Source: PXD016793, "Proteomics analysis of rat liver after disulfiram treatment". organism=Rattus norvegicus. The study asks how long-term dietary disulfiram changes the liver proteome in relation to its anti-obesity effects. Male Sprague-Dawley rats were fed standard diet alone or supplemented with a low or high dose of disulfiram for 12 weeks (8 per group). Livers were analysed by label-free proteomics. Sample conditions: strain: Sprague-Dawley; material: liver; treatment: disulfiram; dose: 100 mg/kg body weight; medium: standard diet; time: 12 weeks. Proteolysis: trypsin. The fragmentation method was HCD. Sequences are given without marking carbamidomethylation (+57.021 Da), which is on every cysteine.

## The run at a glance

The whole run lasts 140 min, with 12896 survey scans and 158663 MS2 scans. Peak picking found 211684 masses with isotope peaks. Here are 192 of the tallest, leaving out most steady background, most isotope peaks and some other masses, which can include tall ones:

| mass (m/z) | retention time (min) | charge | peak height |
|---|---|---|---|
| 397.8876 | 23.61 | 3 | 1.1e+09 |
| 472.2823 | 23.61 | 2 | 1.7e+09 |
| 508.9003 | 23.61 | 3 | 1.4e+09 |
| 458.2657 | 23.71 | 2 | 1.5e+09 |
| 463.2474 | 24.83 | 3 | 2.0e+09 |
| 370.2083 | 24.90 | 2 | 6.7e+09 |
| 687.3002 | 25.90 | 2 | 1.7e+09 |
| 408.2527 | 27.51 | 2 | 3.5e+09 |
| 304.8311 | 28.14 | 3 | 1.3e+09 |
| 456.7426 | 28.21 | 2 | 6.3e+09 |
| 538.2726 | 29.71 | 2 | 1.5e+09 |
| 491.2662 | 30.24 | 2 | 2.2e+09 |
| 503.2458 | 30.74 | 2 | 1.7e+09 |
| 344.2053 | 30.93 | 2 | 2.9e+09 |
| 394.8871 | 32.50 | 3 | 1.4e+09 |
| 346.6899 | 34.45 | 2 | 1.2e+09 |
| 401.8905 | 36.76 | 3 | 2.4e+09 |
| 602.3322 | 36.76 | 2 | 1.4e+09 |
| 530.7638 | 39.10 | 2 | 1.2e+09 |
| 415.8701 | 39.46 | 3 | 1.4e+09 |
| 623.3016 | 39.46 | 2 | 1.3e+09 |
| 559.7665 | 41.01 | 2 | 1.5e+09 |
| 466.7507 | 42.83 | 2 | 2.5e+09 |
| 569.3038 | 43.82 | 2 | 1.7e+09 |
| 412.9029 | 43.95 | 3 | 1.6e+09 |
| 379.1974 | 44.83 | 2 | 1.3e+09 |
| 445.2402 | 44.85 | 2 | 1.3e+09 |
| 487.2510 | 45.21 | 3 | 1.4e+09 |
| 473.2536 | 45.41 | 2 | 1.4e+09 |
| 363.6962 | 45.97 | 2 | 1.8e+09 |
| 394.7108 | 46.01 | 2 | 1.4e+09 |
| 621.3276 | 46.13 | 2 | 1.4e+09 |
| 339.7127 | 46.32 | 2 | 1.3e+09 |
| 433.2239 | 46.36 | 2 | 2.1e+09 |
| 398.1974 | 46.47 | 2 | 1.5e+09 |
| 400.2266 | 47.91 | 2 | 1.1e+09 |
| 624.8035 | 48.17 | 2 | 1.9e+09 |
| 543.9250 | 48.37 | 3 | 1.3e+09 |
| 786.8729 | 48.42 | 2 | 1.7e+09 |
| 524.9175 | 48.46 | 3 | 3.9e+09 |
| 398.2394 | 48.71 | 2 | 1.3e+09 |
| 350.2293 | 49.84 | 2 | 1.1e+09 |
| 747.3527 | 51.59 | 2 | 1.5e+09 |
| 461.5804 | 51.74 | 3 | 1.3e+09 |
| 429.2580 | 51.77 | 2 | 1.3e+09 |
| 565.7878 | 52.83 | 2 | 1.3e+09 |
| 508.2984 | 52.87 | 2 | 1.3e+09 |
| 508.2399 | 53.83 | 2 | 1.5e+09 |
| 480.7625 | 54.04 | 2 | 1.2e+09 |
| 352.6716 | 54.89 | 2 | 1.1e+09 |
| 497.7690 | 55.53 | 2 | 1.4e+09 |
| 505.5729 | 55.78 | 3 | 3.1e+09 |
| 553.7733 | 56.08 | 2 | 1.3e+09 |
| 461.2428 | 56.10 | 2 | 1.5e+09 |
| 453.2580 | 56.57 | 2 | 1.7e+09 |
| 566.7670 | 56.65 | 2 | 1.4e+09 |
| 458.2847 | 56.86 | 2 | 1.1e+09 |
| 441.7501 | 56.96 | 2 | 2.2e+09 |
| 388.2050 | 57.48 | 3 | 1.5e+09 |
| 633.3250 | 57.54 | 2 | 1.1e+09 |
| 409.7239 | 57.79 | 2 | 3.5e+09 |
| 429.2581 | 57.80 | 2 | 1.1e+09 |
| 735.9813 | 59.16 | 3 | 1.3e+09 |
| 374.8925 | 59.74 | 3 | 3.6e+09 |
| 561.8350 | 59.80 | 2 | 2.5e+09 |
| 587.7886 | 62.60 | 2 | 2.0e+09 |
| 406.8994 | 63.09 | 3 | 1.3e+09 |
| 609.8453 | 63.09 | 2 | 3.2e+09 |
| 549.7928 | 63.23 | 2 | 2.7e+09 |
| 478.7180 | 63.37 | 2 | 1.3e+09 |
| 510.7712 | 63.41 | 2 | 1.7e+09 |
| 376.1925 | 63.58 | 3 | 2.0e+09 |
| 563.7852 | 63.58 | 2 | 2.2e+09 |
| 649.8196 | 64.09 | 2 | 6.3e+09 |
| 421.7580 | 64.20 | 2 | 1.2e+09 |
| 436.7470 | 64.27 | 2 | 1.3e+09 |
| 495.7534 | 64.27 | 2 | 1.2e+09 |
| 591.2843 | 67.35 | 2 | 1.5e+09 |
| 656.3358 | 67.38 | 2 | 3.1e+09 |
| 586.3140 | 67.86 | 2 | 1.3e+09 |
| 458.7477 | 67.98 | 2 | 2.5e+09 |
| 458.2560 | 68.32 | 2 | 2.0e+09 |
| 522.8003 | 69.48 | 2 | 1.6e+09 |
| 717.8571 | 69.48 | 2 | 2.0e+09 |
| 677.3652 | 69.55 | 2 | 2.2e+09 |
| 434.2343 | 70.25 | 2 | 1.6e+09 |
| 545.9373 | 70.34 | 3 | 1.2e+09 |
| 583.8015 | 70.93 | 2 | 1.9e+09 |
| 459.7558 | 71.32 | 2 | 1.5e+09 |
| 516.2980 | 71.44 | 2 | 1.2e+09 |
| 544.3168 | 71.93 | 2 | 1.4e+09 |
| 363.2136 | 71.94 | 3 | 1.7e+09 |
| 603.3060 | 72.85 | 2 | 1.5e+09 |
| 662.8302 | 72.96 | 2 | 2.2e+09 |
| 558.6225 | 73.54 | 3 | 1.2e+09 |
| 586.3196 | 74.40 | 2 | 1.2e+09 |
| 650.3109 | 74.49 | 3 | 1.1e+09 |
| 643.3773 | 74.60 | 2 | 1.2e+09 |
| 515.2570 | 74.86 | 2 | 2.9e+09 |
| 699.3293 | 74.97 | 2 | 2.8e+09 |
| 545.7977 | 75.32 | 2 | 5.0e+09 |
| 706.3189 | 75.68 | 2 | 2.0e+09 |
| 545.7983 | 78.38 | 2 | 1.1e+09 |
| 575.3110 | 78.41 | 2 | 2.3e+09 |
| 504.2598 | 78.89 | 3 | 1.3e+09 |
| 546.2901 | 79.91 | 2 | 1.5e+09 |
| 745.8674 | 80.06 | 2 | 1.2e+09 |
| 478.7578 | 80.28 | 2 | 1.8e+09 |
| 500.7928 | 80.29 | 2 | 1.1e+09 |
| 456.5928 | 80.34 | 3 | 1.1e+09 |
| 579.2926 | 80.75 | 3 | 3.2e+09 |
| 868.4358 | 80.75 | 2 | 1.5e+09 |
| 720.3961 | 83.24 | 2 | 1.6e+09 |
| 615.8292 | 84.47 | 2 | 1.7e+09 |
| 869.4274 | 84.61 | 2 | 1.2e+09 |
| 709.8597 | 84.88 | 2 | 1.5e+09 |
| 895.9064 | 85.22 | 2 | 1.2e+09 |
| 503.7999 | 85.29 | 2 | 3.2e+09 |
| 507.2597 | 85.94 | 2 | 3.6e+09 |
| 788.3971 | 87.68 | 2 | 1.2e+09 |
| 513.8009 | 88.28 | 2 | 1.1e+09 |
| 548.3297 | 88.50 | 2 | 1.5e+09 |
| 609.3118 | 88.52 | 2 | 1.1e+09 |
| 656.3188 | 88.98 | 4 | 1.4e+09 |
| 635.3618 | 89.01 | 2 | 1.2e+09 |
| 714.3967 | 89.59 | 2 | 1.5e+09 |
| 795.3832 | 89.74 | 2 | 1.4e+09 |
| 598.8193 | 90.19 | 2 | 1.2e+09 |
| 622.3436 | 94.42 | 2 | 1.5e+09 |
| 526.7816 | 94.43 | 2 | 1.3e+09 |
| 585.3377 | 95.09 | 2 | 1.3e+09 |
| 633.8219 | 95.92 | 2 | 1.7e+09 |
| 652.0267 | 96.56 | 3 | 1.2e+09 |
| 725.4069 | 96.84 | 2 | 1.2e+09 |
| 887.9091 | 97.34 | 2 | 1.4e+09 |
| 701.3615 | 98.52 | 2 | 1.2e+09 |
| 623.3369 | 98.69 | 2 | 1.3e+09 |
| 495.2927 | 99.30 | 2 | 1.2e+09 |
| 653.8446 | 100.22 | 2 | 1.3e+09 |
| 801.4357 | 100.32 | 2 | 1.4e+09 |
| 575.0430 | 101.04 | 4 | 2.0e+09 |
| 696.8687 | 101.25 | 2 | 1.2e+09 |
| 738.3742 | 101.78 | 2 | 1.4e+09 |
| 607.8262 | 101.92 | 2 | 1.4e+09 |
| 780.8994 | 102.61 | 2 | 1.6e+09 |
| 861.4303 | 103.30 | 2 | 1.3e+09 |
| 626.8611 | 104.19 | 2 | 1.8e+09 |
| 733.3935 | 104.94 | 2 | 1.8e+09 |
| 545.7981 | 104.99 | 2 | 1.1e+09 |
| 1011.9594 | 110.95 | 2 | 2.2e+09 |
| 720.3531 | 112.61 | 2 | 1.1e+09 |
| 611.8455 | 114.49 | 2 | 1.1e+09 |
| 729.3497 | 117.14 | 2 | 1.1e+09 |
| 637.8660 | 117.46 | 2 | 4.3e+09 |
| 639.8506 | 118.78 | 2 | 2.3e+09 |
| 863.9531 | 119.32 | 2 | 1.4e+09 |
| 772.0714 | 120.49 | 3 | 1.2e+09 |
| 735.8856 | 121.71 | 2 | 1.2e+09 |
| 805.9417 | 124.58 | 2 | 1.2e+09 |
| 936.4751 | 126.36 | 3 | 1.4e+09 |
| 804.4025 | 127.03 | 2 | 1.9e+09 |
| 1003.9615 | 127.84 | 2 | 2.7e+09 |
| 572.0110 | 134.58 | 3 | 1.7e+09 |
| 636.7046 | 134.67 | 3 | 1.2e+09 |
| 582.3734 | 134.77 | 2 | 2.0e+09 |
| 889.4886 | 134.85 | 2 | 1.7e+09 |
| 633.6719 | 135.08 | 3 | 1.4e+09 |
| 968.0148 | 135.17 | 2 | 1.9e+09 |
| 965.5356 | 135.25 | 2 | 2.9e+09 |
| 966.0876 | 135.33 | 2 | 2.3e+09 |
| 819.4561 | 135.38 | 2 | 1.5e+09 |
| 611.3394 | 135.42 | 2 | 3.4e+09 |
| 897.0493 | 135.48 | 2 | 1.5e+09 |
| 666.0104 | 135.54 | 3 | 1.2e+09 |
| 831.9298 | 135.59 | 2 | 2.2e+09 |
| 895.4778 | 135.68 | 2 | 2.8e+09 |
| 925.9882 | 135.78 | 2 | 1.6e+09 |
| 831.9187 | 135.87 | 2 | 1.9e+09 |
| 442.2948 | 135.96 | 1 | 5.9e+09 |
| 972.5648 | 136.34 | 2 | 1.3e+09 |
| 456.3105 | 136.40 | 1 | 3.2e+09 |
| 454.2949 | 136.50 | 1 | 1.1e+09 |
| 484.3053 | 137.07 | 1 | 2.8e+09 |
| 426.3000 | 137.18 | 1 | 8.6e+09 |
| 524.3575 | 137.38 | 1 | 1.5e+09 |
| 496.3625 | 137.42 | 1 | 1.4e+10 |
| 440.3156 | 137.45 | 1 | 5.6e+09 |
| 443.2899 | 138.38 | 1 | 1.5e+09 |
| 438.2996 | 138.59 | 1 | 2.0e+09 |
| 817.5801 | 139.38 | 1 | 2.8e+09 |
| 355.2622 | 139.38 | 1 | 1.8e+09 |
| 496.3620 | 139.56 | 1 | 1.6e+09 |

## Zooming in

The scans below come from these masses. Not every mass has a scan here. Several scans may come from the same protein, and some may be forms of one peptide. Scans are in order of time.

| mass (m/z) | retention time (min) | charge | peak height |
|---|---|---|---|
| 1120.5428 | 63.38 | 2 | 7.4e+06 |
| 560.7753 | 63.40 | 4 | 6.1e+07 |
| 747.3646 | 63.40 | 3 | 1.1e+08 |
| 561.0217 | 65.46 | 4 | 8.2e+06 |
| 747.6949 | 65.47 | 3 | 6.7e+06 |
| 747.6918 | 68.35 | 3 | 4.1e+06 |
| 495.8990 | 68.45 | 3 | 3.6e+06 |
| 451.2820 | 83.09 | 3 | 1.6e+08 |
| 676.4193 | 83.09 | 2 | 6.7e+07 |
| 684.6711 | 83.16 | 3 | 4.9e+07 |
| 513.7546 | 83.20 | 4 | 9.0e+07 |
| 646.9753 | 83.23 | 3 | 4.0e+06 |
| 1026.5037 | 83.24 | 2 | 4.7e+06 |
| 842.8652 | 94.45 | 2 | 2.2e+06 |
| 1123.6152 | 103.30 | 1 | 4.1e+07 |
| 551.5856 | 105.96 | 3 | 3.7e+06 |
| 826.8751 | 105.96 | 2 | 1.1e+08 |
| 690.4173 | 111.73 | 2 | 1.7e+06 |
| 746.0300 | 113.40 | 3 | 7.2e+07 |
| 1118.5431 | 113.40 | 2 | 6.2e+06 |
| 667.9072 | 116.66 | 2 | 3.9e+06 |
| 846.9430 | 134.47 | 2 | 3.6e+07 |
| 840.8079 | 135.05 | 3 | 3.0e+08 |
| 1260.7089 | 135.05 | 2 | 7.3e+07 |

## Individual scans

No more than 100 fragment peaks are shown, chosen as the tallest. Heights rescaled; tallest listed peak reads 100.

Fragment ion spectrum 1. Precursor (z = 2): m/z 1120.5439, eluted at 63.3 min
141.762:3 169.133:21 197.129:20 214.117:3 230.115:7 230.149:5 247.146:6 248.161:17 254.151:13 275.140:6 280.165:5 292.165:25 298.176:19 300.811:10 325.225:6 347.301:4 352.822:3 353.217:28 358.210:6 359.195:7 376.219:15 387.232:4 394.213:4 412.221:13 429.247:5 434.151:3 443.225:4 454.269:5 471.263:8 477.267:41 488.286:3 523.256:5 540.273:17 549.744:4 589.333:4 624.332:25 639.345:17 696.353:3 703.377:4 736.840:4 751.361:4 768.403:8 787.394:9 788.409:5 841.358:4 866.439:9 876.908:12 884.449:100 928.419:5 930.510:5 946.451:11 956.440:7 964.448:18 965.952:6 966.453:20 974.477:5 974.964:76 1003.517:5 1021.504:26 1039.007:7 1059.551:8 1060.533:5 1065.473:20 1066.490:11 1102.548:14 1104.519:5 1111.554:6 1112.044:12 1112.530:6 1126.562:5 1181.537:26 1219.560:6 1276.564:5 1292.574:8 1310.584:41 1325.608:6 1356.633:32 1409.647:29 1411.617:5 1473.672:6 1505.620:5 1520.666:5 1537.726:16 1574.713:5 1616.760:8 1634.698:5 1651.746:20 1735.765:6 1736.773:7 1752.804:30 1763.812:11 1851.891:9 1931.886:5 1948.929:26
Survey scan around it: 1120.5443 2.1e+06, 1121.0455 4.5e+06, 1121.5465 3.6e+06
Suggested sequence: YKPVTNQVECHPYFTQTK
Confidence: secure
Alternative assignments: n/a
What each peak is: 169.133 = int(PV-CO), 197.129 = int(PV), 230.115 = int(TQ), 230.149 = y2-H2O+, 248.161 = y2+, 275.140 = b2-NH3+, 280.165 = int(PVT-H2O), 292.165 = b2+, 298.176 = int(PVT), 325.225 = int(KPV), 358.210 = y3-H2O+, 359.195 = y3-NH3+, 376.219 = y3+, 412.221 = int(PVTN), 443.225 = int(VTNQ), 471.263 = b4-NH3+, 477.267 = y4+, 488.286 = b4+, 540.273 = int(PVTNQ), 589.333 = b5+, 624.332 = y5+, 639.345 = int(PVTNQV), 703.377 = b6+, 787.394 = y6+, 866.439 = y7-H2O+, 876.908 = y14++, 884.449 = y7+, 930.510 = b8+, 965.952 = y16-H2O++, 966.453 = y16-NH3++, 974.964 = y16++, 1003.517 = y8-H2O+, 1021.504 = y8+, 1039.007 = y17++, 1059.551 = b9+, 1111.554 = parent-H2O++, 1112.044 = parent-NH3++, 1181.537 = y9+, 1219.560 = b10+, 1292.574 = y10-H2O+, 1310.584 = y10+, 1356.633 = b11+, 1409.647 = y11+, 1520.666 = y12-NH3+, 1537.726 = y12+, 1616.760 = b13+, 1634.698 = y13-NH3+, 1651.746 = y13+, 1735.765 = y14-NH3+, 1736.773 = y14-NH3+ isotope, 1752.804 = y14+, 1763.812 = b14+, 1851.891 = y15+, 1931.886 = y16-NH3+, 1948.929 = y16+

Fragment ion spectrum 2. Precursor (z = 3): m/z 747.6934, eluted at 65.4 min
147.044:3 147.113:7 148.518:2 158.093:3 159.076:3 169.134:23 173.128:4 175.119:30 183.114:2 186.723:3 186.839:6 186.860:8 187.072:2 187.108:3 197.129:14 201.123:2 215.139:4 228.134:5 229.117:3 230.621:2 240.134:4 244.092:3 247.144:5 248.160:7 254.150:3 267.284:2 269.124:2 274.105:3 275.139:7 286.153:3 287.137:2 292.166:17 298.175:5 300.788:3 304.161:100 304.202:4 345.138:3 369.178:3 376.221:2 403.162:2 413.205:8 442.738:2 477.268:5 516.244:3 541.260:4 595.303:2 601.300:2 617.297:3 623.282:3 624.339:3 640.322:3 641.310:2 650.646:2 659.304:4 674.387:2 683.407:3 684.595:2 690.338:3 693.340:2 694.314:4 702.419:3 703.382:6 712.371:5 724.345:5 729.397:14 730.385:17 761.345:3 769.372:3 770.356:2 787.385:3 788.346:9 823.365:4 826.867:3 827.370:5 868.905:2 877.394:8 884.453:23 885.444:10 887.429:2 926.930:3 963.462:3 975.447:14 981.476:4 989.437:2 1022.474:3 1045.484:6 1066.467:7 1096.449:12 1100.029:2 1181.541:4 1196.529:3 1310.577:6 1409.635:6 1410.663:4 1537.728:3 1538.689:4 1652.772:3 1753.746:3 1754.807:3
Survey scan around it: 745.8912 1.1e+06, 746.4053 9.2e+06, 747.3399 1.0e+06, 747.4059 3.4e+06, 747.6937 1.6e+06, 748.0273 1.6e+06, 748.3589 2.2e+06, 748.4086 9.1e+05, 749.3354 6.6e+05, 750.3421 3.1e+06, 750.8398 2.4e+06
Against scan 1, this peptide measures about 0.99 Da heavier. Shared peaks include scan 1's y3+, y4+, y5+, y6+, y7+, y9+, y10+ and y11+. Moved by the same mass, divided by the ion's charge: scan 1's y12+ to 1538.689, y14++ to 877.394, y16++ to 975.447.
Suggested sequence: YKPVTNQ(+0.98)VECHPYFTQTK
Confidence: probable
Alternative assignments: YKPVTN(+0.98)QVECHPYFTQTK - outside chance
Too few site-determining ions to place the modification firmly.
What each peak is, assuming the first: 147.113 = y1+, 230.621 = y4-NH3++, 248.160 = y2+, 275.139 = b2-NH3+, 292.166 = b2+, 298.175 = int(PVT), 304.161 = y5-NH3++, 345.138 = int(TNQ(+0.98)), 376.221 = y3+, 477.268 = y4+, 541.260 = int(PVTNQ(+0.98)), 624.339 = y5+, 693.340 = y17+++, 703.382 = b6+, 761.345 = y12-NH3++, 787.385 = y6+, 826.867 = y13++, 877.394 = y14++, 884.453 = y7+, 926.930 = y15++, 975.447 = y16++, 1181.541 = y9+, 1310.577 = y10+, 1409.635 = y11+, 1538.689 = y12+

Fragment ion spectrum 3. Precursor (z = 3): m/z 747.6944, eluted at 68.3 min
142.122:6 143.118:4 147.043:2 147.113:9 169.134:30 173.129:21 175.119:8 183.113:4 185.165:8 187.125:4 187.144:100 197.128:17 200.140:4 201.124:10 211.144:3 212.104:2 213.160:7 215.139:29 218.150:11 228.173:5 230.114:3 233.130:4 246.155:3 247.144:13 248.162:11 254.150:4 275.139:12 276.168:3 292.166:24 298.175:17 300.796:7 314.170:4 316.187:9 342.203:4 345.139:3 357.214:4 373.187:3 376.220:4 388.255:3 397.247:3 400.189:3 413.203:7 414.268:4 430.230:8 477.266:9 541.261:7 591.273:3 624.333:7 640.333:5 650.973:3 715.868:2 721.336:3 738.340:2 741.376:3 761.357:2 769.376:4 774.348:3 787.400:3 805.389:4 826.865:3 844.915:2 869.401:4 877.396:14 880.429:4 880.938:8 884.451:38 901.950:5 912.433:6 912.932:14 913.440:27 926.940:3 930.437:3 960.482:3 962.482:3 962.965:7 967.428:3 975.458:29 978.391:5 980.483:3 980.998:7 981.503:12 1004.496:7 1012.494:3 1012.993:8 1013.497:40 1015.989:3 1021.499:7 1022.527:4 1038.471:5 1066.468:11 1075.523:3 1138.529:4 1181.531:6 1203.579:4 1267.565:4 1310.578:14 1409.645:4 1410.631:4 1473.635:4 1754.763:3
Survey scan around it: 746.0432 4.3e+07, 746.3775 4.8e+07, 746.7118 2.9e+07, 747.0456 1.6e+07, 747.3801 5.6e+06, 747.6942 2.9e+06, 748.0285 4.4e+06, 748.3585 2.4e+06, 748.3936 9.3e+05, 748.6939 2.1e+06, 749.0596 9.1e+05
The same precursor as scan 2, but 3 min later. A modification may sit on another residue here, which would move the fragments between the two sites. Shared peaks include that scan's y7+, y9+, y10+, y11+, y13++, y14++, y15++ and y16++.
Suggested sequence: YKPVTN(+0.98)QVECHPYFTQTK
Confidence: favoured
Alternative assignments: YKPVTNQ(+0.98)VECHPYFTQTK - outside chance
Too few site-determining ions to place the modification firmly.
What each peak is, assuming the first: 147.113 = y1+, 248.162 = y2+, 275.139 = b2-NH3+, 292.166 = b2+, 298.175 = int(PVT), 345.139 = int(TN(+0.98)Q), 376.220 = y3+, 413.203 = int(PVTN(+0.98)), 477.266 = y4+, 541.261 = int(PVTN(+0.98)Q), 591.273 = y9++, 624.333 = y5+, 640.333 = int(PVTN(+0.98)QV), 738.340 = int(PYFTQT), 769.376 = y6-H2O+, 787.400 = y6+, 826.865 = y13++, 877.396 = y14++, 884.451 = y7+, 926.940 = y15++, 975.458 = y16++, 1004.496 = y8-NH3+, 1021.499 = y8+, 1181.531 = y9+, 1310.578 = y10+, 1409.645 = y11+

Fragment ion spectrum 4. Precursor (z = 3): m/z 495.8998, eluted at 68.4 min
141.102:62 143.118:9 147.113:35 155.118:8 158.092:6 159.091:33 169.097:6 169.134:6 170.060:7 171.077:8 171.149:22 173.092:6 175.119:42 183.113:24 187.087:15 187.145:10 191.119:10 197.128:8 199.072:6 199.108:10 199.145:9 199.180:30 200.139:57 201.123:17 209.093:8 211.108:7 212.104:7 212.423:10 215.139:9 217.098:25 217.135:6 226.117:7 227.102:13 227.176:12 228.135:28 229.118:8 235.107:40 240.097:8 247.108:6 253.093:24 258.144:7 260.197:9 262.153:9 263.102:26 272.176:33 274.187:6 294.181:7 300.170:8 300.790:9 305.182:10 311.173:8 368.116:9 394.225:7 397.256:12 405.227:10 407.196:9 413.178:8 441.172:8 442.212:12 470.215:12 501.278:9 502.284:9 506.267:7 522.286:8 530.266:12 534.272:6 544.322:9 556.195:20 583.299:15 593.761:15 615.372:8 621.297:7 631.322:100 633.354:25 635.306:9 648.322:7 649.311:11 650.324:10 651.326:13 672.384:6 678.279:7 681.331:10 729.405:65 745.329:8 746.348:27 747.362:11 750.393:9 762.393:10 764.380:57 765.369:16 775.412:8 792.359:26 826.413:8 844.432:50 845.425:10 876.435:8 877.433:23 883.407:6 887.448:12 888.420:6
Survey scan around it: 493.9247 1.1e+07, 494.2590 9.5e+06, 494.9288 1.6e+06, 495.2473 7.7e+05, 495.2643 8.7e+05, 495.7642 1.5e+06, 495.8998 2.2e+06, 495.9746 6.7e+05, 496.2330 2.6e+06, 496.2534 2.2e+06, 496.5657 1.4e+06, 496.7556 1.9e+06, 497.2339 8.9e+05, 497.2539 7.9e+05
Suggested sequence: LWSTDHDPEMVR
Confidence: secure
Alternative assignments: n/a
What each peak is: 158.092 = y1-NH3+, 159.091 = imm W, 175.119 = y1+, 272.176 = a2+, 274.187 = y2+, 300.170 = b2+, 405.227 = y3+, 442.212 = y7++, 534.272 = y4+, 593.761 = y10++, 631.322 = y5+, 746.348 = y6+, 883.407 = y7+

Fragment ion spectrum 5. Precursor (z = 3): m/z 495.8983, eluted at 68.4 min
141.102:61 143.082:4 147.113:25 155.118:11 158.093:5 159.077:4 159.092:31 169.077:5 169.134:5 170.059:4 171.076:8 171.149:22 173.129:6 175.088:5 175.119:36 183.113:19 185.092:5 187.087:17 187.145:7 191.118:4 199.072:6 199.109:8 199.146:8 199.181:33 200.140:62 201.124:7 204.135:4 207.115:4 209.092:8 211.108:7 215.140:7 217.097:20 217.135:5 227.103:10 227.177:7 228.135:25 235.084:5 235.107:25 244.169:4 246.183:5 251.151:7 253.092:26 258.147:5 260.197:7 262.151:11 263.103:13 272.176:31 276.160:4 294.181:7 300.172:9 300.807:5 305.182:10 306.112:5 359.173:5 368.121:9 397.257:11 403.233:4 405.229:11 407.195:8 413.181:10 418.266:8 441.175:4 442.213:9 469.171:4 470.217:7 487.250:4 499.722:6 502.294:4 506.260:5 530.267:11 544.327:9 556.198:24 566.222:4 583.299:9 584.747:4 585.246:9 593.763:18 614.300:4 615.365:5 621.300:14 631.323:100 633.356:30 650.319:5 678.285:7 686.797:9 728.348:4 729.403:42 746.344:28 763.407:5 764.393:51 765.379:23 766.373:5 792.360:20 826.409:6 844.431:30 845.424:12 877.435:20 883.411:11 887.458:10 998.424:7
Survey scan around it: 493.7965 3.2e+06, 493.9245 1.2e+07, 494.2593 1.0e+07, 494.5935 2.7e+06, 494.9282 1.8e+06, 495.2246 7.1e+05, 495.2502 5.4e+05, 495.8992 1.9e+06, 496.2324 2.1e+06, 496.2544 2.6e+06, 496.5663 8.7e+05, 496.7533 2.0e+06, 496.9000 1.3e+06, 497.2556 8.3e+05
Same precursor as scan 4 and at about the same time. Recurring here: that scan's b2+, y1+, y3+, y5+, y6+, y7+, y7++ and y10++.
Suggested sequence: LWSTDHDPEMVR
Confidence: secure
Alternative assignments: n/a
What each peak is: 158.093 = y1-NH3+, 159.092 = imm W, 175.119 = y1+, 272.176 = a2+, 300.172 = b2+, 368.121 = int(DHD), 405.229 = y3+, 441.175 = int(STDH), 442.213 = y7++, 469.171 = int(TDHD), 499.722 = y8++, 585.246 = y10-NH3++, 593.763 = y10++, 614.300 = y5-NH3+, 631.323 = y5+, 678.285 = y11-NH3++, 686.797 = y11++, 728.348 = y6-H2O+, 746.344 = y6+, 883.411 = y7+

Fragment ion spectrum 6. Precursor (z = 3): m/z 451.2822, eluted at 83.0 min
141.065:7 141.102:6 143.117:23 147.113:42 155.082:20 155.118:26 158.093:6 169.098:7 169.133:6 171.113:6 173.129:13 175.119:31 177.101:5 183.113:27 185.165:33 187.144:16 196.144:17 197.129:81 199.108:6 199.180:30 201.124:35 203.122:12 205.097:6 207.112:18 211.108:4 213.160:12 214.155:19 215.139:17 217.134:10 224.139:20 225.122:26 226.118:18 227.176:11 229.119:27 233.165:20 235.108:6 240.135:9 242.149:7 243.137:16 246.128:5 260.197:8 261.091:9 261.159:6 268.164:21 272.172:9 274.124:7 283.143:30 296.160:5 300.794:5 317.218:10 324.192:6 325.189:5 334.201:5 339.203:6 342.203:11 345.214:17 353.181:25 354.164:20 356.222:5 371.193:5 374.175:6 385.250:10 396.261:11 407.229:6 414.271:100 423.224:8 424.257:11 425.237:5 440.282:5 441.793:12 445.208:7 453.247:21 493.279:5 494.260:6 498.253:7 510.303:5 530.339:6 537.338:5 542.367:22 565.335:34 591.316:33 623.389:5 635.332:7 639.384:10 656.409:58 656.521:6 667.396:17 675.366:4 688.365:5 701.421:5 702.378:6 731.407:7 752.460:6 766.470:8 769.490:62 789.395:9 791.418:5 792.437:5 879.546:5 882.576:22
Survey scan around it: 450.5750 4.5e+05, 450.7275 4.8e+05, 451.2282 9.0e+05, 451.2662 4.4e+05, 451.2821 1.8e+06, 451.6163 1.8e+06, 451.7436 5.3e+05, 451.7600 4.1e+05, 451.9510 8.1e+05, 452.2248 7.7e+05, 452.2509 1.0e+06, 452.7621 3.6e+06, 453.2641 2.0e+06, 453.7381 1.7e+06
Suggested sequence: QLEVILNKPGLK
Confidence: secure
Alternative assignments: n/a
What each peak is: 147.113 = y1+, 214.155 = a2+, 224.139 = b2-H2O+, 225.122 = b2-NH3+, 242.149 = b2+, 260.197 = y2+, 268.164 = int(PGL), 317.218 = y3+, 324.192 = int(LEV-H2O), 342.203 = int(LEV), 353.181 = b3-H2O+, 354.164 = b3-NH3+, 371.193 = b3+, 385.250 = y7++, 396.261 = y4-H2O+, 414.271 = y4+, 441.793 = y8++, 542.367 = y5+, 565.335 = b5-H2O+, 639.384 = y6-NH3+, 656.409 = y6+, 752.460 = y7-NH3+, 769.490 = y7+, 882.576 = y8+

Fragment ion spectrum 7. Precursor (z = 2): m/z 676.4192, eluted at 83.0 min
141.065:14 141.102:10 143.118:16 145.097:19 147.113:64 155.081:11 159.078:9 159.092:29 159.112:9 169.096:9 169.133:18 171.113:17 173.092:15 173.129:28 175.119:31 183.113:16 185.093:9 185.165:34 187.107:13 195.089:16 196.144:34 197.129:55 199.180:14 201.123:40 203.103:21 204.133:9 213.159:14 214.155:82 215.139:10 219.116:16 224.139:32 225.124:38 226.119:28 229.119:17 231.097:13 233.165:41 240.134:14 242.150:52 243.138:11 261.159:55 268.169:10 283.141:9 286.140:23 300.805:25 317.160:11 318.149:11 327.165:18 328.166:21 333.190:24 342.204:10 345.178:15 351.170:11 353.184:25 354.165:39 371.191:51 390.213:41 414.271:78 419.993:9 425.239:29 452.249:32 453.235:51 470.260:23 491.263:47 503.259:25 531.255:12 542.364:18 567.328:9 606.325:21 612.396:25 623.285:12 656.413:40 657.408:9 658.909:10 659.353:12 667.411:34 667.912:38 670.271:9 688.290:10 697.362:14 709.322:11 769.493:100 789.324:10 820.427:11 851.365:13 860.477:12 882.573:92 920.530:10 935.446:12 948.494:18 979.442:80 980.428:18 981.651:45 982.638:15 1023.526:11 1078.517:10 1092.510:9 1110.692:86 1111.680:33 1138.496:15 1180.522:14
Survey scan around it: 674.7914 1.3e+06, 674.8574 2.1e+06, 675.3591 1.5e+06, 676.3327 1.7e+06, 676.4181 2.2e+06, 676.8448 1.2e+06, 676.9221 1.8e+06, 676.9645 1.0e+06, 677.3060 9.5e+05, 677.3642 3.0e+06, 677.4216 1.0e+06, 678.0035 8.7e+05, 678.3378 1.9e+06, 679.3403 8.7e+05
Same neutral mass as scan 6, at another charge and at about the same time. Recurring here: that scan's b2+, b3+, y1+, y4+, y5+, y6+, y7+ and y8+.
Suggested sequence: QLEVILNKPGLK
Confidence: secure
Alternative assignments: n/a
What each peak is: 143.118 = int(GL-CO), 147.113 = y1+, 155.081 = int(PG), 171.113 = int(GL), 185.165 = int(VI-CO), 201.123 = int(EV-CO), 213.159 = int(VI), 214.155 = a2+, 224.139 = b2-H2O+, 225.124 = b2-NH3+, 229.119 = int(EV), 242.150 = b2+, 342.204 = int(LEV), 353.184 = b3-H2O+, 354.165 = b3-NH3+, 371.191 = b3+, 414.271 = y4+, 452.249 = b4-H2O+, 453.235 = b4-NH3+, 470.260 = b4+, 542.364 = y5+, 612.396 = y11++, 656.413 = y6+, 667.411 = parent-H2O++, 667.912 = parent-NH3++, 769.493 = y7+, 882.573 = y8+, 981.651 = y9+, 1110.692 = y10+

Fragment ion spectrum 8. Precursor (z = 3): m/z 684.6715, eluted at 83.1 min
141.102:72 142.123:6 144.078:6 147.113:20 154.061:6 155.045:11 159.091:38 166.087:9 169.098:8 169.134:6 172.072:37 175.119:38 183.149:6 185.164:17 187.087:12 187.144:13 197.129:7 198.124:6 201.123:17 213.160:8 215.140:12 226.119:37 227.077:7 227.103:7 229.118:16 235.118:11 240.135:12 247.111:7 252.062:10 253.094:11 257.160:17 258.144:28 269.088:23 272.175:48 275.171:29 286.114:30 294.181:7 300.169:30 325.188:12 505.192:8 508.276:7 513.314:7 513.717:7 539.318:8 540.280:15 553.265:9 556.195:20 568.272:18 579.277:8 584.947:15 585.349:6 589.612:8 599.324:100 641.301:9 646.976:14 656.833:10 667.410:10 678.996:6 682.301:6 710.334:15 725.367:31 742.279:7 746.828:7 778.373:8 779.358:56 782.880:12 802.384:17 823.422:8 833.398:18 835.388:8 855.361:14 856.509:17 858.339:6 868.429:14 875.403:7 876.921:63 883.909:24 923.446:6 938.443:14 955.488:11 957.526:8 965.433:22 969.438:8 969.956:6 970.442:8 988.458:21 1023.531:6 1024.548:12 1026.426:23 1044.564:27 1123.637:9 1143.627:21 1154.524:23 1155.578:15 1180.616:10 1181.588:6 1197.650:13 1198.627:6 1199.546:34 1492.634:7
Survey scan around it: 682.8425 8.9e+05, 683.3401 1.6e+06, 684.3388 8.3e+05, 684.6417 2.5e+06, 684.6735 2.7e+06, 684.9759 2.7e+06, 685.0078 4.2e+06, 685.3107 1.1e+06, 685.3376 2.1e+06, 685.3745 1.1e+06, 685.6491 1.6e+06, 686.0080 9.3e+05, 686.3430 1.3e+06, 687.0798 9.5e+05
Relative to scan 4, the neutral mass is about 566.32 Da heavier. Recurring here: scan 4's b2+ and y1+. Shifted by that mass, divided by the ion's charge: scan 4's y5+ to 1197.650 (y10+ here), y7++ to 725.367 (y12++ here), y10++ to 876.921 (y15++ here).
Suggested sequence: LWSTDHDPEMVRPALER
Confidence: secure
Alternative assignments: n/a
What each peak is: 159.091 = imm W, 175.119 = y1+, 272.175 = a2+, 300.169 = b2+, 584.947 = y15+++, 599.324 = y10++, 646.976 = y16+++, 656.833 = y11++, 678.996 = parent-NH3+++, 725.367 = y12++, 782.880 = b13++, 833.398 = y14++, 855.361 = b7+, 876.921 = y15++, 969.956 = y16++, 1180.616 = y10-NH3+, 1197.650 = y10+
Likely interfering peptide: NGNPNGEGLPHWPEYDQK (3+, m/z 684.64): 147.113 = y1+, 172.072 = b2+, 275.171 = y2+, 286.114 = b3+, 553.265 = y4+, 682.301 = y5+, 779.358 = y6+, 965.433 = y7+, 1199.546 = y9+

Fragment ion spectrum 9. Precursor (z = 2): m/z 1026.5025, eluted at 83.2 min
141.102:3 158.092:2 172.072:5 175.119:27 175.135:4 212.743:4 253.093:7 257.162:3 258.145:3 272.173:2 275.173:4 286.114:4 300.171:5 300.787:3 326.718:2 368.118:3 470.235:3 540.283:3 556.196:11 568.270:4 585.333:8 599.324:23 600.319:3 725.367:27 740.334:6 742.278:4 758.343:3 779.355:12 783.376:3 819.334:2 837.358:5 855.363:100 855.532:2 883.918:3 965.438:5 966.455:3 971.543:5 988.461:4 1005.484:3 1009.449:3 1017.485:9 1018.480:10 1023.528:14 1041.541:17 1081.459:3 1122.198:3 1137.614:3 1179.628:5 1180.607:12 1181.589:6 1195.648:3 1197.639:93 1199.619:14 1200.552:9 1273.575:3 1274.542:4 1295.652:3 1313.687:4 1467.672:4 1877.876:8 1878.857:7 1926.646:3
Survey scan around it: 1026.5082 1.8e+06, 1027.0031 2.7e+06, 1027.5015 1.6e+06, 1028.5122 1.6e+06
The same neutral mass as scan 8, in a different charge state and at about the same time. Shared peaks include scan 8's b2+, b7+, y1+, y10+, y10++ and y12++.
Suggested sequence: LWSTDHDPEMVRPALER
Confidence: probable
Alternative assignments: n/a
What each peak is: 158.092 = y1-NH3+, 175.119 = y1+, 253.093 = int(DH), 272.173 = a2+, 300.171 = b2+, 368.118 = int(DHD), 470.235 = b4-H2O+, 585.333 = y5+, 599.324 = y10++, 725.367 = y12++, 740.334 = b6+, 837.358 = b7-H2O+, 855.363 = b7+, 971.543 = y8+, 1017.485 = parent-H2O++, 1081.459 = b9+, 1179.628 = y10-H2O+, 1180.607 = y10-NH3+, 1197.639 = y10+, 1295.652 = y11-NH3+, 1467.672 = b12+, 1877.876 = b16+

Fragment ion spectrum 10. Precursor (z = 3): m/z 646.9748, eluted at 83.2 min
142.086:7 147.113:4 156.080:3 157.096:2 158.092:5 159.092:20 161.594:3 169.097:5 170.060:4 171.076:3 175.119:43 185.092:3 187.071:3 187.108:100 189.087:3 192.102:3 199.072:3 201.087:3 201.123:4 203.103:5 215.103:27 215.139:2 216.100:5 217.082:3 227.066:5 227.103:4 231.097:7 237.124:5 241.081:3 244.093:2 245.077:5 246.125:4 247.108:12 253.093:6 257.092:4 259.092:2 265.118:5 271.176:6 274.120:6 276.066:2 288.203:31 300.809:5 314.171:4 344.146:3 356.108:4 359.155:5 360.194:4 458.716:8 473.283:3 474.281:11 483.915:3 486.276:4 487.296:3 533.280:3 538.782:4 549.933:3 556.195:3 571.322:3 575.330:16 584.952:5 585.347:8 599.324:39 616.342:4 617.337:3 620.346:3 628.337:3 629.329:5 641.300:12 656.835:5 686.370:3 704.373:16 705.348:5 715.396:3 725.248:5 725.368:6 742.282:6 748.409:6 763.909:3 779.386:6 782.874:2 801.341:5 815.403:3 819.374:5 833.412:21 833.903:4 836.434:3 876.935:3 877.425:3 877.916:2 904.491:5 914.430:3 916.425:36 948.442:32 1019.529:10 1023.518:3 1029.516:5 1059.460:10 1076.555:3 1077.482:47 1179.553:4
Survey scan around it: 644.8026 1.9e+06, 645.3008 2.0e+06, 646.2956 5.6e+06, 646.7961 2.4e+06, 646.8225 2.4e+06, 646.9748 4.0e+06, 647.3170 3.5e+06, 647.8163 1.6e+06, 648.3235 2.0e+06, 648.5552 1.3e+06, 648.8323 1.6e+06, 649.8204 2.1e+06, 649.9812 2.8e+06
Relative to scan 9, this peptide measures about 113.09 Da lighter. The two peak together, so the shorter may have broken off the longer in the ion source. Shared peaks include that scan's y1+, y10++ and y12++. Shifted by that mass: that scan's b7+ to 742.282 (b6+ here).
Suggested sequence: WSTDHDPEMVRPALER
Confidence: probable
Alternative assignments: n/a
What each peak is: 158.092 = y1-NH3+, 159.092 = imm W, 175.119 = y1+, 246.125 = a2+, 274.120 = b2+, 314.171 = int(ALE), 486.276 = y8++, 584.952 = y15+++, 599.324 = y10++, 641.300 = parent-NH3+++, 656.835 = y11++, 725.368 = y12++, 742.282 = b6+, 782.874 = y13++, 833.412 = y14++, 876.935 = y15++

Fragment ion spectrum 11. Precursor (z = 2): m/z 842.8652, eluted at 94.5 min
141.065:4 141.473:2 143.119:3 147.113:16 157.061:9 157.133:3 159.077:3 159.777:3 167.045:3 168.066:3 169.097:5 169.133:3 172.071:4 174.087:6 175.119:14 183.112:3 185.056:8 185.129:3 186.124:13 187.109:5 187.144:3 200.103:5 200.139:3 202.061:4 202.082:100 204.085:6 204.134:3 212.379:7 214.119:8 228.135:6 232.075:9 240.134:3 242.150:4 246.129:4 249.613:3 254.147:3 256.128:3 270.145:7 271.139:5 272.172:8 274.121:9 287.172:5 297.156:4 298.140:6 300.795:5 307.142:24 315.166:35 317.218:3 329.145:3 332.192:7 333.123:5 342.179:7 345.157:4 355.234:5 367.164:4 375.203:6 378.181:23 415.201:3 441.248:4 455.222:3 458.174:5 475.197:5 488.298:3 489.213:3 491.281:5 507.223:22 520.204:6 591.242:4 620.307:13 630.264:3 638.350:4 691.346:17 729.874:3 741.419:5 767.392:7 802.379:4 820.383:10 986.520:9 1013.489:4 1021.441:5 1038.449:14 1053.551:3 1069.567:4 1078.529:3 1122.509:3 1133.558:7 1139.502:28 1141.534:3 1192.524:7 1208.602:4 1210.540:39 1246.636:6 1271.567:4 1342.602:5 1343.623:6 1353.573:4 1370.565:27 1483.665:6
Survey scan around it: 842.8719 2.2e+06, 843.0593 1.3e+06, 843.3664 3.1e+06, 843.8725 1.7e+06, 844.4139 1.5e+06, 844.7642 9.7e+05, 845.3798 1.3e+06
Suggested sequence: SNLCATW(+31.99)EALEACK
Confidence: probable
Alternative assignments: n/a
What each peak is: 147.113 = y1+, 157.133 = int(AL-CO), 174.087 = a2+, 185.056 = b2-NH3+, 185.129 = int(AL), 200.139 = int(NL-CO), 202.082 = b2+, 228.135 = int(NL), 232.075 = int(CA), 246.129 = int(LC-CO), 274.121 = int(LC), 287.172 = a3+, 297.156 = b3-H2O+, 298.140 = b3-NH3+, 307.142 = y2+, 315.166 = b3+, 333.123 = int(CAT), 345.157 = int(LCA), 378.181 = y3+, 458.174 = b4-NH3+, 475.197 = b4+, 489.213 = y4-H2O+, 507.223 = y4+, 520.204 = int(ATW(+31.99)E), 620.307 = y5+, 630.264 = b6-NH3+, 691.346 = y6+, 802.379 = y7-H2O+, 820.383 = y7+, 1021.441 = y8-NH3+, 1038.449 = y8+, 1139.502 = y9+, 1192.524 = y10-H2O+, 1210.540 = y10+, 1370.565 = y11+, 1483.665 = y12+

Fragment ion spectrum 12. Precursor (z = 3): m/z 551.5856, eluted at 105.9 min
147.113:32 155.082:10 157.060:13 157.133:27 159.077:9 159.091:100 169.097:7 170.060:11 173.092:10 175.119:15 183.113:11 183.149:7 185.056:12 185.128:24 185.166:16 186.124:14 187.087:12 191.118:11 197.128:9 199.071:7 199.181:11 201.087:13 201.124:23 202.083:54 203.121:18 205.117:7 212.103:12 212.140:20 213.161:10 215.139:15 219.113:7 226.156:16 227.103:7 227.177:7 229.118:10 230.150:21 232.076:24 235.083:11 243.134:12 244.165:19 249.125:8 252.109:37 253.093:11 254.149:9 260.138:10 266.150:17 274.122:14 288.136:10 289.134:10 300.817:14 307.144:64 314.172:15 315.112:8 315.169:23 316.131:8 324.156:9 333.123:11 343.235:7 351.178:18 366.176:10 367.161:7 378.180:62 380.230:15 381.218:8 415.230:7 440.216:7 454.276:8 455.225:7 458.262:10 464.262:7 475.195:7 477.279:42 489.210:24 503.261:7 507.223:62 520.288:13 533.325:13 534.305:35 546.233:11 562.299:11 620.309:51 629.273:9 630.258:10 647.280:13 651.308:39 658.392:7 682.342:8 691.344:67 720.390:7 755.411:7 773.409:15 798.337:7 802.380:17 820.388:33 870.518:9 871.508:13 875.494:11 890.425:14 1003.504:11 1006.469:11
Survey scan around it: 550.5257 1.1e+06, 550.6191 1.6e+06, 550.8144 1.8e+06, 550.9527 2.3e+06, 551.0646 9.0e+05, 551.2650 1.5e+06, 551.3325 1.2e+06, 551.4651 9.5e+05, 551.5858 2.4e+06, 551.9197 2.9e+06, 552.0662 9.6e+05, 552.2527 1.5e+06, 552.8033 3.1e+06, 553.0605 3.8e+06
Compared with scan 11, this peptide measures about 31.98 Da lighter. The peaks in common include that scan's b4+, y1+, y2+, y3+, y4+, y5+, y6+ and y7+. Shifted by that mass: that scan's y8+ to 1006.469.
Suggested sequence: SNLCATWEALEACK
Confidence: secure
Alternative assignments: n/a
What each peak is: 147.113 = y1+, 159.091 = imm W, 185.056 = b2-NH3+, 202.083 = b2+, 289.134 = y2-H2O+, 307.144 = y2+, 314.172 = int(EAL), 315.112 = int(CAT-H2O), 315.169 = b3+, 333.123 = int(CAT), 378.180 = y3+, 475.195 = b4+, 489.210 = y4-H2O+, 507.223 = y4+, 546.233 = b5+, 620.309 = y5+, 629.273 = b6-H2O+, 630.258 = b6-NH3+, 647.280 = b6+, 691.344 = y6+, 802.380 = y7-H2O+, 820.388 = y7+, 1006.469 = y8+

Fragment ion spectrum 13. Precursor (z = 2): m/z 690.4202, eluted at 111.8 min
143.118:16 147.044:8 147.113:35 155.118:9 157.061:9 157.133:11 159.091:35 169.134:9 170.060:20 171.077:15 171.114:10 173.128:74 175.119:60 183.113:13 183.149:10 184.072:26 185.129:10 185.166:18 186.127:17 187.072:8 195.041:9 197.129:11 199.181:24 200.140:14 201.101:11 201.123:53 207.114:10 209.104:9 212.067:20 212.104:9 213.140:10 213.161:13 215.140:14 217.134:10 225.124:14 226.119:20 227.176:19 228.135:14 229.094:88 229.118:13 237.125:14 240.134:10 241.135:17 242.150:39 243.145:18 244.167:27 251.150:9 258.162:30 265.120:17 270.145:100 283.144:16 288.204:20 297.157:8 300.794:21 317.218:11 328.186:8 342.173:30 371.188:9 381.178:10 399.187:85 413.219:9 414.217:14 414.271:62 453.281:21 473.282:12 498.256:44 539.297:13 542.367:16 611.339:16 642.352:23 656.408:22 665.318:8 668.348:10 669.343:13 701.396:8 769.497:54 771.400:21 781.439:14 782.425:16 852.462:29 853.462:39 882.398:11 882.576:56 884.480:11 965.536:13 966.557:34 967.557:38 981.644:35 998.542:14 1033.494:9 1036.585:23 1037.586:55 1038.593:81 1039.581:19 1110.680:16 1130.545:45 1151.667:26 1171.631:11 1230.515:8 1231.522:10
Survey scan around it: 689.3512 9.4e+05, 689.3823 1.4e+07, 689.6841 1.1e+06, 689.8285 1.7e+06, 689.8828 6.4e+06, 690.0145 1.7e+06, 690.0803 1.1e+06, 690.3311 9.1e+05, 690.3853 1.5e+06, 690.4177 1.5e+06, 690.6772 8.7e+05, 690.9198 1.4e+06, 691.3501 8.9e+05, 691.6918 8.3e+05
Compared with scan 6, the neutral mass is about 28.00 Da heavier. The peaks in common include that scan's y1+, y3+, y4+, y5+, y6+, y7+ and y8+. Shifted by that mass: that scan's b2+ to 270.145, b3+ to 399.187.
Suggested sequence: (+27.99)-QLEVILNKPGLK
Confidence: probable
Alternative assignments: n/a
What each peak is: 147.113 = y1+, 157.061 = b1+, 242.150 = a2+, 270.145 = b2+, 317.218 = y3+, 371.188 = a3+, 381.178 = b3-H2O+, 399.187 = b3+, 414.271 = y4+, 453.281 = int(LNKP), 498.256 = b4+, 542.367 = y5+, 611.339 = b5+, 656.408 = y6+, 769.497 = y7+, 882.576 = y8+, 966.557 = b8+, 967.557 = b8+ isotope, 981.644 = y9+, 1110.680 = y10+

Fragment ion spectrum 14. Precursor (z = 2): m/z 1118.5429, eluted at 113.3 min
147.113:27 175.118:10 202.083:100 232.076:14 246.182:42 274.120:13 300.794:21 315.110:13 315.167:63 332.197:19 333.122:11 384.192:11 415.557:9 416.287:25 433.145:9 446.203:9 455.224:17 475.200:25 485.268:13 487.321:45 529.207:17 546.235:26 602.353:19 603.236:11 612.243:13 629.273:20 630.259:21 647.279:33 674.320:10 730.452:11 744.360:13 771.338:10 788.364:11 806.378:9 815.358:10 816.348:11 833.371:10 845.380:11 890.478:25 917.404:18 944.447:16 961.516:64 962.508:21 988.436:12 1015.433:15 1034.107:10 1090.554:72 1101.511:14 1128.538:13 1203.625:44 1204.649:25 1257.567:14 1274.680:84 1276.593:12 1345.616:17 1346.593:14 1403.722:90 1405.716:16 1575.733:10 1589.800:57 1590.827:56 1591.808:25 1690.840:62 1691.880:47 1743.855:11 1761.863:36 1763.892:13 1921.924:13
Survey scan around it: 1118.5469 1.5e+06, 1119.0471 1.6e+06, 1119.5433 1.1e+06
Compared with scan 12, this peptide measures about 583.34 Da heavier. The peaks in common include scan 12's b2+, b3+, b4+, b5+, b6+ and y1+. Shifted by that mass: that scan's y2+ to 890.478 (y8+ here), y3+ to 961.516 (y9+ here), y4+ to 1090.554 (y10+ here), y5+ to 1203.625 (y11+ here), y6+ to 1274.680 (y12+ here).
Suggested sequence: SNLCATWEALEACKDAGLVK
Confidence: secure
Alternative assignments: n/a
What each peak is: 147.113 = y1+, 202.083 = b2+, 232.076 = int(CA), 246.182 = y2+, 274.120 = int(LC), 315.110 = int(CAT-H2O), 315.167 = b3+, 333.122 = int(CAT), 416.287 = y4+, 475.200 = b4+, 487.321 = y5+, 529.207 = b5-NH3+, 546.235 = b5+, 602.353 = y6+, 629.273 = b6-H2O+, 630.259 = b6-NH3+, 647.279 = b6+, 730.452 = y7+, 815.358 = b7-H2O+, 816.348 = b7-NH3+, 833.371 = b7+, 890.478 = y8+, 961.516 = y9+, 1015.433 = b9-H2O+, 1090.554 = y10+, 1203.625 = y11+, 1257.567 = b11-H2O+, 1274.680 = y12+, 1346.593 = b12+, 1403.722 = y13+, 1589.800 = y14+, 1690.840 = y15+, 1743.855 = y16-H2O+, 1761.863 = y16+, 1921.924 = y17+

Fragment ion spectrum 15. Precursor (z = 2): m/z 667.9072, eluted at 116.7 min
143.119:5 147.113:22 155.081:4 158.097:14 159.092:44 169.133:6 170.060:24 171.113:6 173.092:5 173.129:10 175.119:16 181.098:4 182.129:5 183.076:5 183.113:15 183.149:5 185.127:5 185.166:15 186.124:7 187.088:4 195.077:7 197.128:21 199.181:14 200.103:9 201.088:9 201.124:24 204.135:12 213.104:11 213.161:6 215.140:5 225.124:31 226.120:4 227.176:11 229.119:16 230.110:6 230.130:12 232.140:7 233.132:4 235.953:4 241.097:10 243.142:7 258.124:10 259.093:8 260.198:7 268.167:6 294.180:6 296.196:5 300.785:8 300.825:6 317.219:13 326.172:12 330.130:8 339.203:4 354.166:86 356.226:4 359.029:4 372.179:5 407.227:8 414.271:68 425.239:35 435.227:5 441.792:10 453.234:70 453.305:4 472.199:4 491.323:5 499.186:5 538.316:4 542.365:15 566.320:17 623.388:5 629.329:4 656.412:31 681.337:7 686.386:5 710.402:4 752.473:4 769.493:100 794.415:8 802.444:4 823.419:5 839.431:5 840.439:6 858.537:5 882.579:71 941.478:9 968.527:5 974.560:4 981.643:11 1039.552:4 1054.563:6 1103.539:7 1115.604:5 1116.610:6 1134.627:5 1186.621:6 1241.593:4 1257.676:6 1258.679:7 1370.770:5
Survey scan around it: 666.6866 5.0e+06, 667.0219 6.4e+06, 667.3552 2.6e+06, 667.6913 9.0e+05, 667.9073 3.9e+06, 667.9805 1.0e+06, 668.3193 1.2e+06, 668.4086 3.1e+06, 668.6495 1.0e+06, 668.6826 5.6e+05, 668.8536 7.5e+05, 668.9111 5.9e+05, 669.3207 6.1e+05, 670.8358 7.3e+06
Compared with scan 7, the neutral mass is about 17.02 Da lighter. Recurring here: scan 7's y1+, y4+, y5+, y6+, y7+, y8+ and y9+. Shifted by that mass: that scan's b2+ to 225.124, b3+ to 354.166, b4+ to 453.234.
Suggested sequence: (-17.03)-QLEVILNKPGLK
Confidence: secure
Alternative assignments: n/a
What each peak is: 143.119 = int(GL-CO), 147.113 = y1+, 155.081 = int(PG), 171.113 = int(GL), 185.166 = int(VI-CO), 197.128 = a2+, 199.181 = int(IL-CO), 201.124 = int(EV-CO), 213.161 = int(VI), 225.124 = b2+, 227.176 = int(IL), 229.119 = int(EV), 260.198 = y2+, 268.167 = int(PGL), 317.219 = y3+, 326.172 = a3+, 354.166 = b3+, 414.271 = y4+, 425.239 = a4+, 435.227 = b4-H2O+, 441.792 = y8++, 453.234 = b4+, 491.323 = y9++, 538.316 = b10++, 542.365 = y5+, 566.320 = b5+, 656.412 = y6+, 752.473 = y7-NH3+, 769.493 = y7+, 882.579 = y8+, 981.643 = y9+

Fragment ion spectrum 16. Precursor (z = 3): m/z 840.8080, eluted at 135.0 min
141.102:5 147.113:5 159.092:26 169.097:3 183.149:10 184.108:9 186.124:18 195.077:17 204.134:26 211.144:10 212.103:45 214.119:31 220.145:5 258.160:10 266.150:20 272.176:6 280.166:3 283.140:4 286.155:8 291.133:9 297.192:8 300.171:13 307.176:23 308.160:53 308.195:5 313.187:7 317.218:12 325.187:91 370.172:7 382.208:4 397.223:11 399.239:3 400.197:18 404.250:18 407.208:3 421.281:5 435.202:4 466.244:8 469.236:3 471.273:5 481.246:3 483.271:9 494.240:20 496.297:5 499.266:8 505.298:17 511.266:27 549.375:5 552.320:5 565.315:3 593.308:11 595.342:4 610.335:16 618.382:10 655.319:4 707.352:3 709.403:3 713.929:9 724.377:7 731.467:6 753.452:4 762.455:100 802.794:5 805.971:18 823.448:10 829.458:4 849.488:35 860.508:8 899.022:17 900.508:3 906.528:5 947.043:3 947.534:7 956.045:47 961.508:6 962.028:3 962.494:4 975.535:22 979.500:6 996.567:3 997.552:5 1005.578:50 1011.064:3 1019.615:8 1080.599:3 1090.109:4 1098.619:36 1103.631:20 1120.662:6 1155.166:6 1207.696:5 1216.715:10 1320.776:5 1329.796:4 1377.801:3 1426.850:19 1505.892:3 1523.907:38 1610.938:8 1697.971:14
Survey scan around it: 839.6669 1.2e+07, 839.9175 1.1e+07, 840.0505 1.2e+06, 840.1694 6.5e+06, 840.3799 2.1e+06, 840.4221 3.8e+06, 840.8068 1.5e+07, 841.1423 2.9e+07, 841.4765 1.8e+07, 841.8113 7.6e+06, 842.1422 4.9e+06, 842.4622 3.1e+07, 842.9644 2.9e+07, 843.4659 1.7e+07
Suggested sequence: NPLWVNVSSPPLLKDELLTSLGK
Confidence: secure
Alternative assignments: n/a
What each peak is: 147.113 = y1+, 159.092 = imm W, 183.149 = int(PL-CO), 184.108 = a2+, 186.124 = y2-H2O+, 195.077 = b2-NH3+, 204.134 = y2+, 211.144 = int(PL), 212.103 = b2+, 214.119 = int(VN), 258.160 = int(WV-CO), 272.176 = int(LW-CO), 286.155 = int(WV), 297.192 = a3+, 300.171 = int(LW), 307.176 = b3-H2O+, 308.160 = b3-NH3+, 308.195 = int(PPL), 313.187 = int(VNV), 317.218 = y3+, 325.187 = b3+, 397.223 = int(PLW), 399.239 = int(LWV), 400.197 = int(WVN), 404.250 = y4+, 421.281 = int(PPLL), 483.271 = a4+, 494.240 = b4-NH3+, 499.266 = int(WVNV), 505.298 = y5+, 511.266 = b4+, 549.375 = int(PPLLK), 552.320 = y10++, 593.308 = b5-NH3+, 610.335 = b5+, 618.382 = y6+, 707.352 = b6-NH3+, 709.403 = int(PLWVNV), 713.929 = y13++, 724.377 = b6+, 731.467 = y7+, 753.452 = y14-H2O++, 762.455 = y14++, 802.794 = y22+++, 805.971 = y15++, 823.448 = b7+, 849.488 = y16++, 860.508 = y8+, 899.022 = y17++, 947.043 = y18-H2O++, 947.534 = y18-NH3++, 956.045 = y18++, 975.535 = y9+, 979.500 = b9-H2O+, 996.567 = y19-H2O++, 1005.578 = y19++, 1090.109 = y20-NH3++, 1098.619 = y20++, 1103.631 = y10+, 1155.166 = y21++, 1216.715 = y11+, 1329.796 = y12+, 1426.850 = y13+, 1505.892 = y14-H2O+, 1523.907 = y14+, 1610.938 = y15+, 1697.971 = y16+

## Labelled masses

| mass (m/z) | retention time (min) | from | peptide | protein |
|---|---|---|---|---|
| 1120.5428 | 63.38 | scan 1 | YKPVTNQVECHPYFTQTK | Akr1d1 |
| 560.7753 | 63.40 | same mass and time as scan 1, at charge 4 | YKPVTNQVECHPYFTQTK | Akr1d1 |
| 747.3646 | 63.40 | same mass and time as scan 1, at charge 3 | YKPVTNQVECHPYFTQTK | Akr1d1 |
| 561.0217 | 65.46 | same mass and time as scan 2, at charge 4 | YKPVTNQ(+0.98)VECHPYFTQTK (site uncertain) | Akr1d1 |
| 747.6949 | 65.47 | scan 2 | YKPVTNQ(+0.98)VECHPYFTQTK (site uncertain) | Akr1d1 |
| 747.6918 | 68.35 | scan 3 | YKPVTN(+0.98)QVECHPYFTQTK (site uncertain) | Akr1d1 |
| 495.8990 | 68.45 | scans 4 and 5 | LWSTDHDPEMVR | Akr1d1 |
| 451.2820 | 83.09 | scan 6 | QLEVILNKPGLK | Akr1d1 |
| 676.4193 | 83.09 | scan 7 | QLEVILNKPGLK | Akr1d1 |
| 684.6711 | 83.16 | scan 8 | LWSTDHDPEMVRPALER | Akr1d1 |
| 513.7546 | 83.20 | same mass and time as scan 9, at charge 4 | LWSTDHDPEMVRPALER | Akr1d1 |
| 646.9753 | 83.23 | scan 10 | WSTDHDPEMVRPALER | Akr1d1 |
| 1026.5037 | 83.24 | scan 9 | LWSTDHDPEMVRPALER | Akr1d1 |
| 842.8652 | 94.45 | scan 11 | SNLCATW(+31.99)EALEACK | Akr1d1 |
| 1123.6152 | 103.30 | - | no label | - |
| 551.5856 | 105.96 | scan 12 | SNLCATWEALEACK | Akr1d1 |
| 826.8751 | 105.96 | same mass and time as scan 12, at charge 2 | SNLCATWEALEACK | Akr1d1 |
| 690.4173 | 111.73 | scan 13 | (+27.99)-QLEVILNKPGLK | Akr1d1 |
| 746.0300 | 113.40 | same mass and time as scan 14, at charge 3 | SNLCATWEALEACKDAGLVK | Akr1d1 |
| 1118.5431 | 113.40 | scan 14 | SNLCATWEALEACKDAGLVK | Akr1d1 |
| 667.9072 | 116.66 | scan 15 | (-17.03)-QLEVILNKPGLK | Akr1d1 |
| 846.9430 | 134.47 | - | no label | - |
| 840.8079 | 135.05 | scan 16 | NPLWVNVSSPPLLKDELLTSLGK | Akr1d1 |
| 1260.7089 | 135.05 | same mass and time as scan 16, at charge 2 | NPLWVNVSSPPLLKDELLTSLGK | Akr1d1 |

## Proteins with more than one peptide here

- Scans 1, 2, 3, 4, 5, 6, 7, 8, 9, 10, 11, 12, 13, 14, 15 and 16: 8 peptides of Aldo-keto reductase family 1 member D1 (Akr1d1, P31210). These scans cover residues 87-103, 144-163, 174-203 and 227-249 of its 326 residues.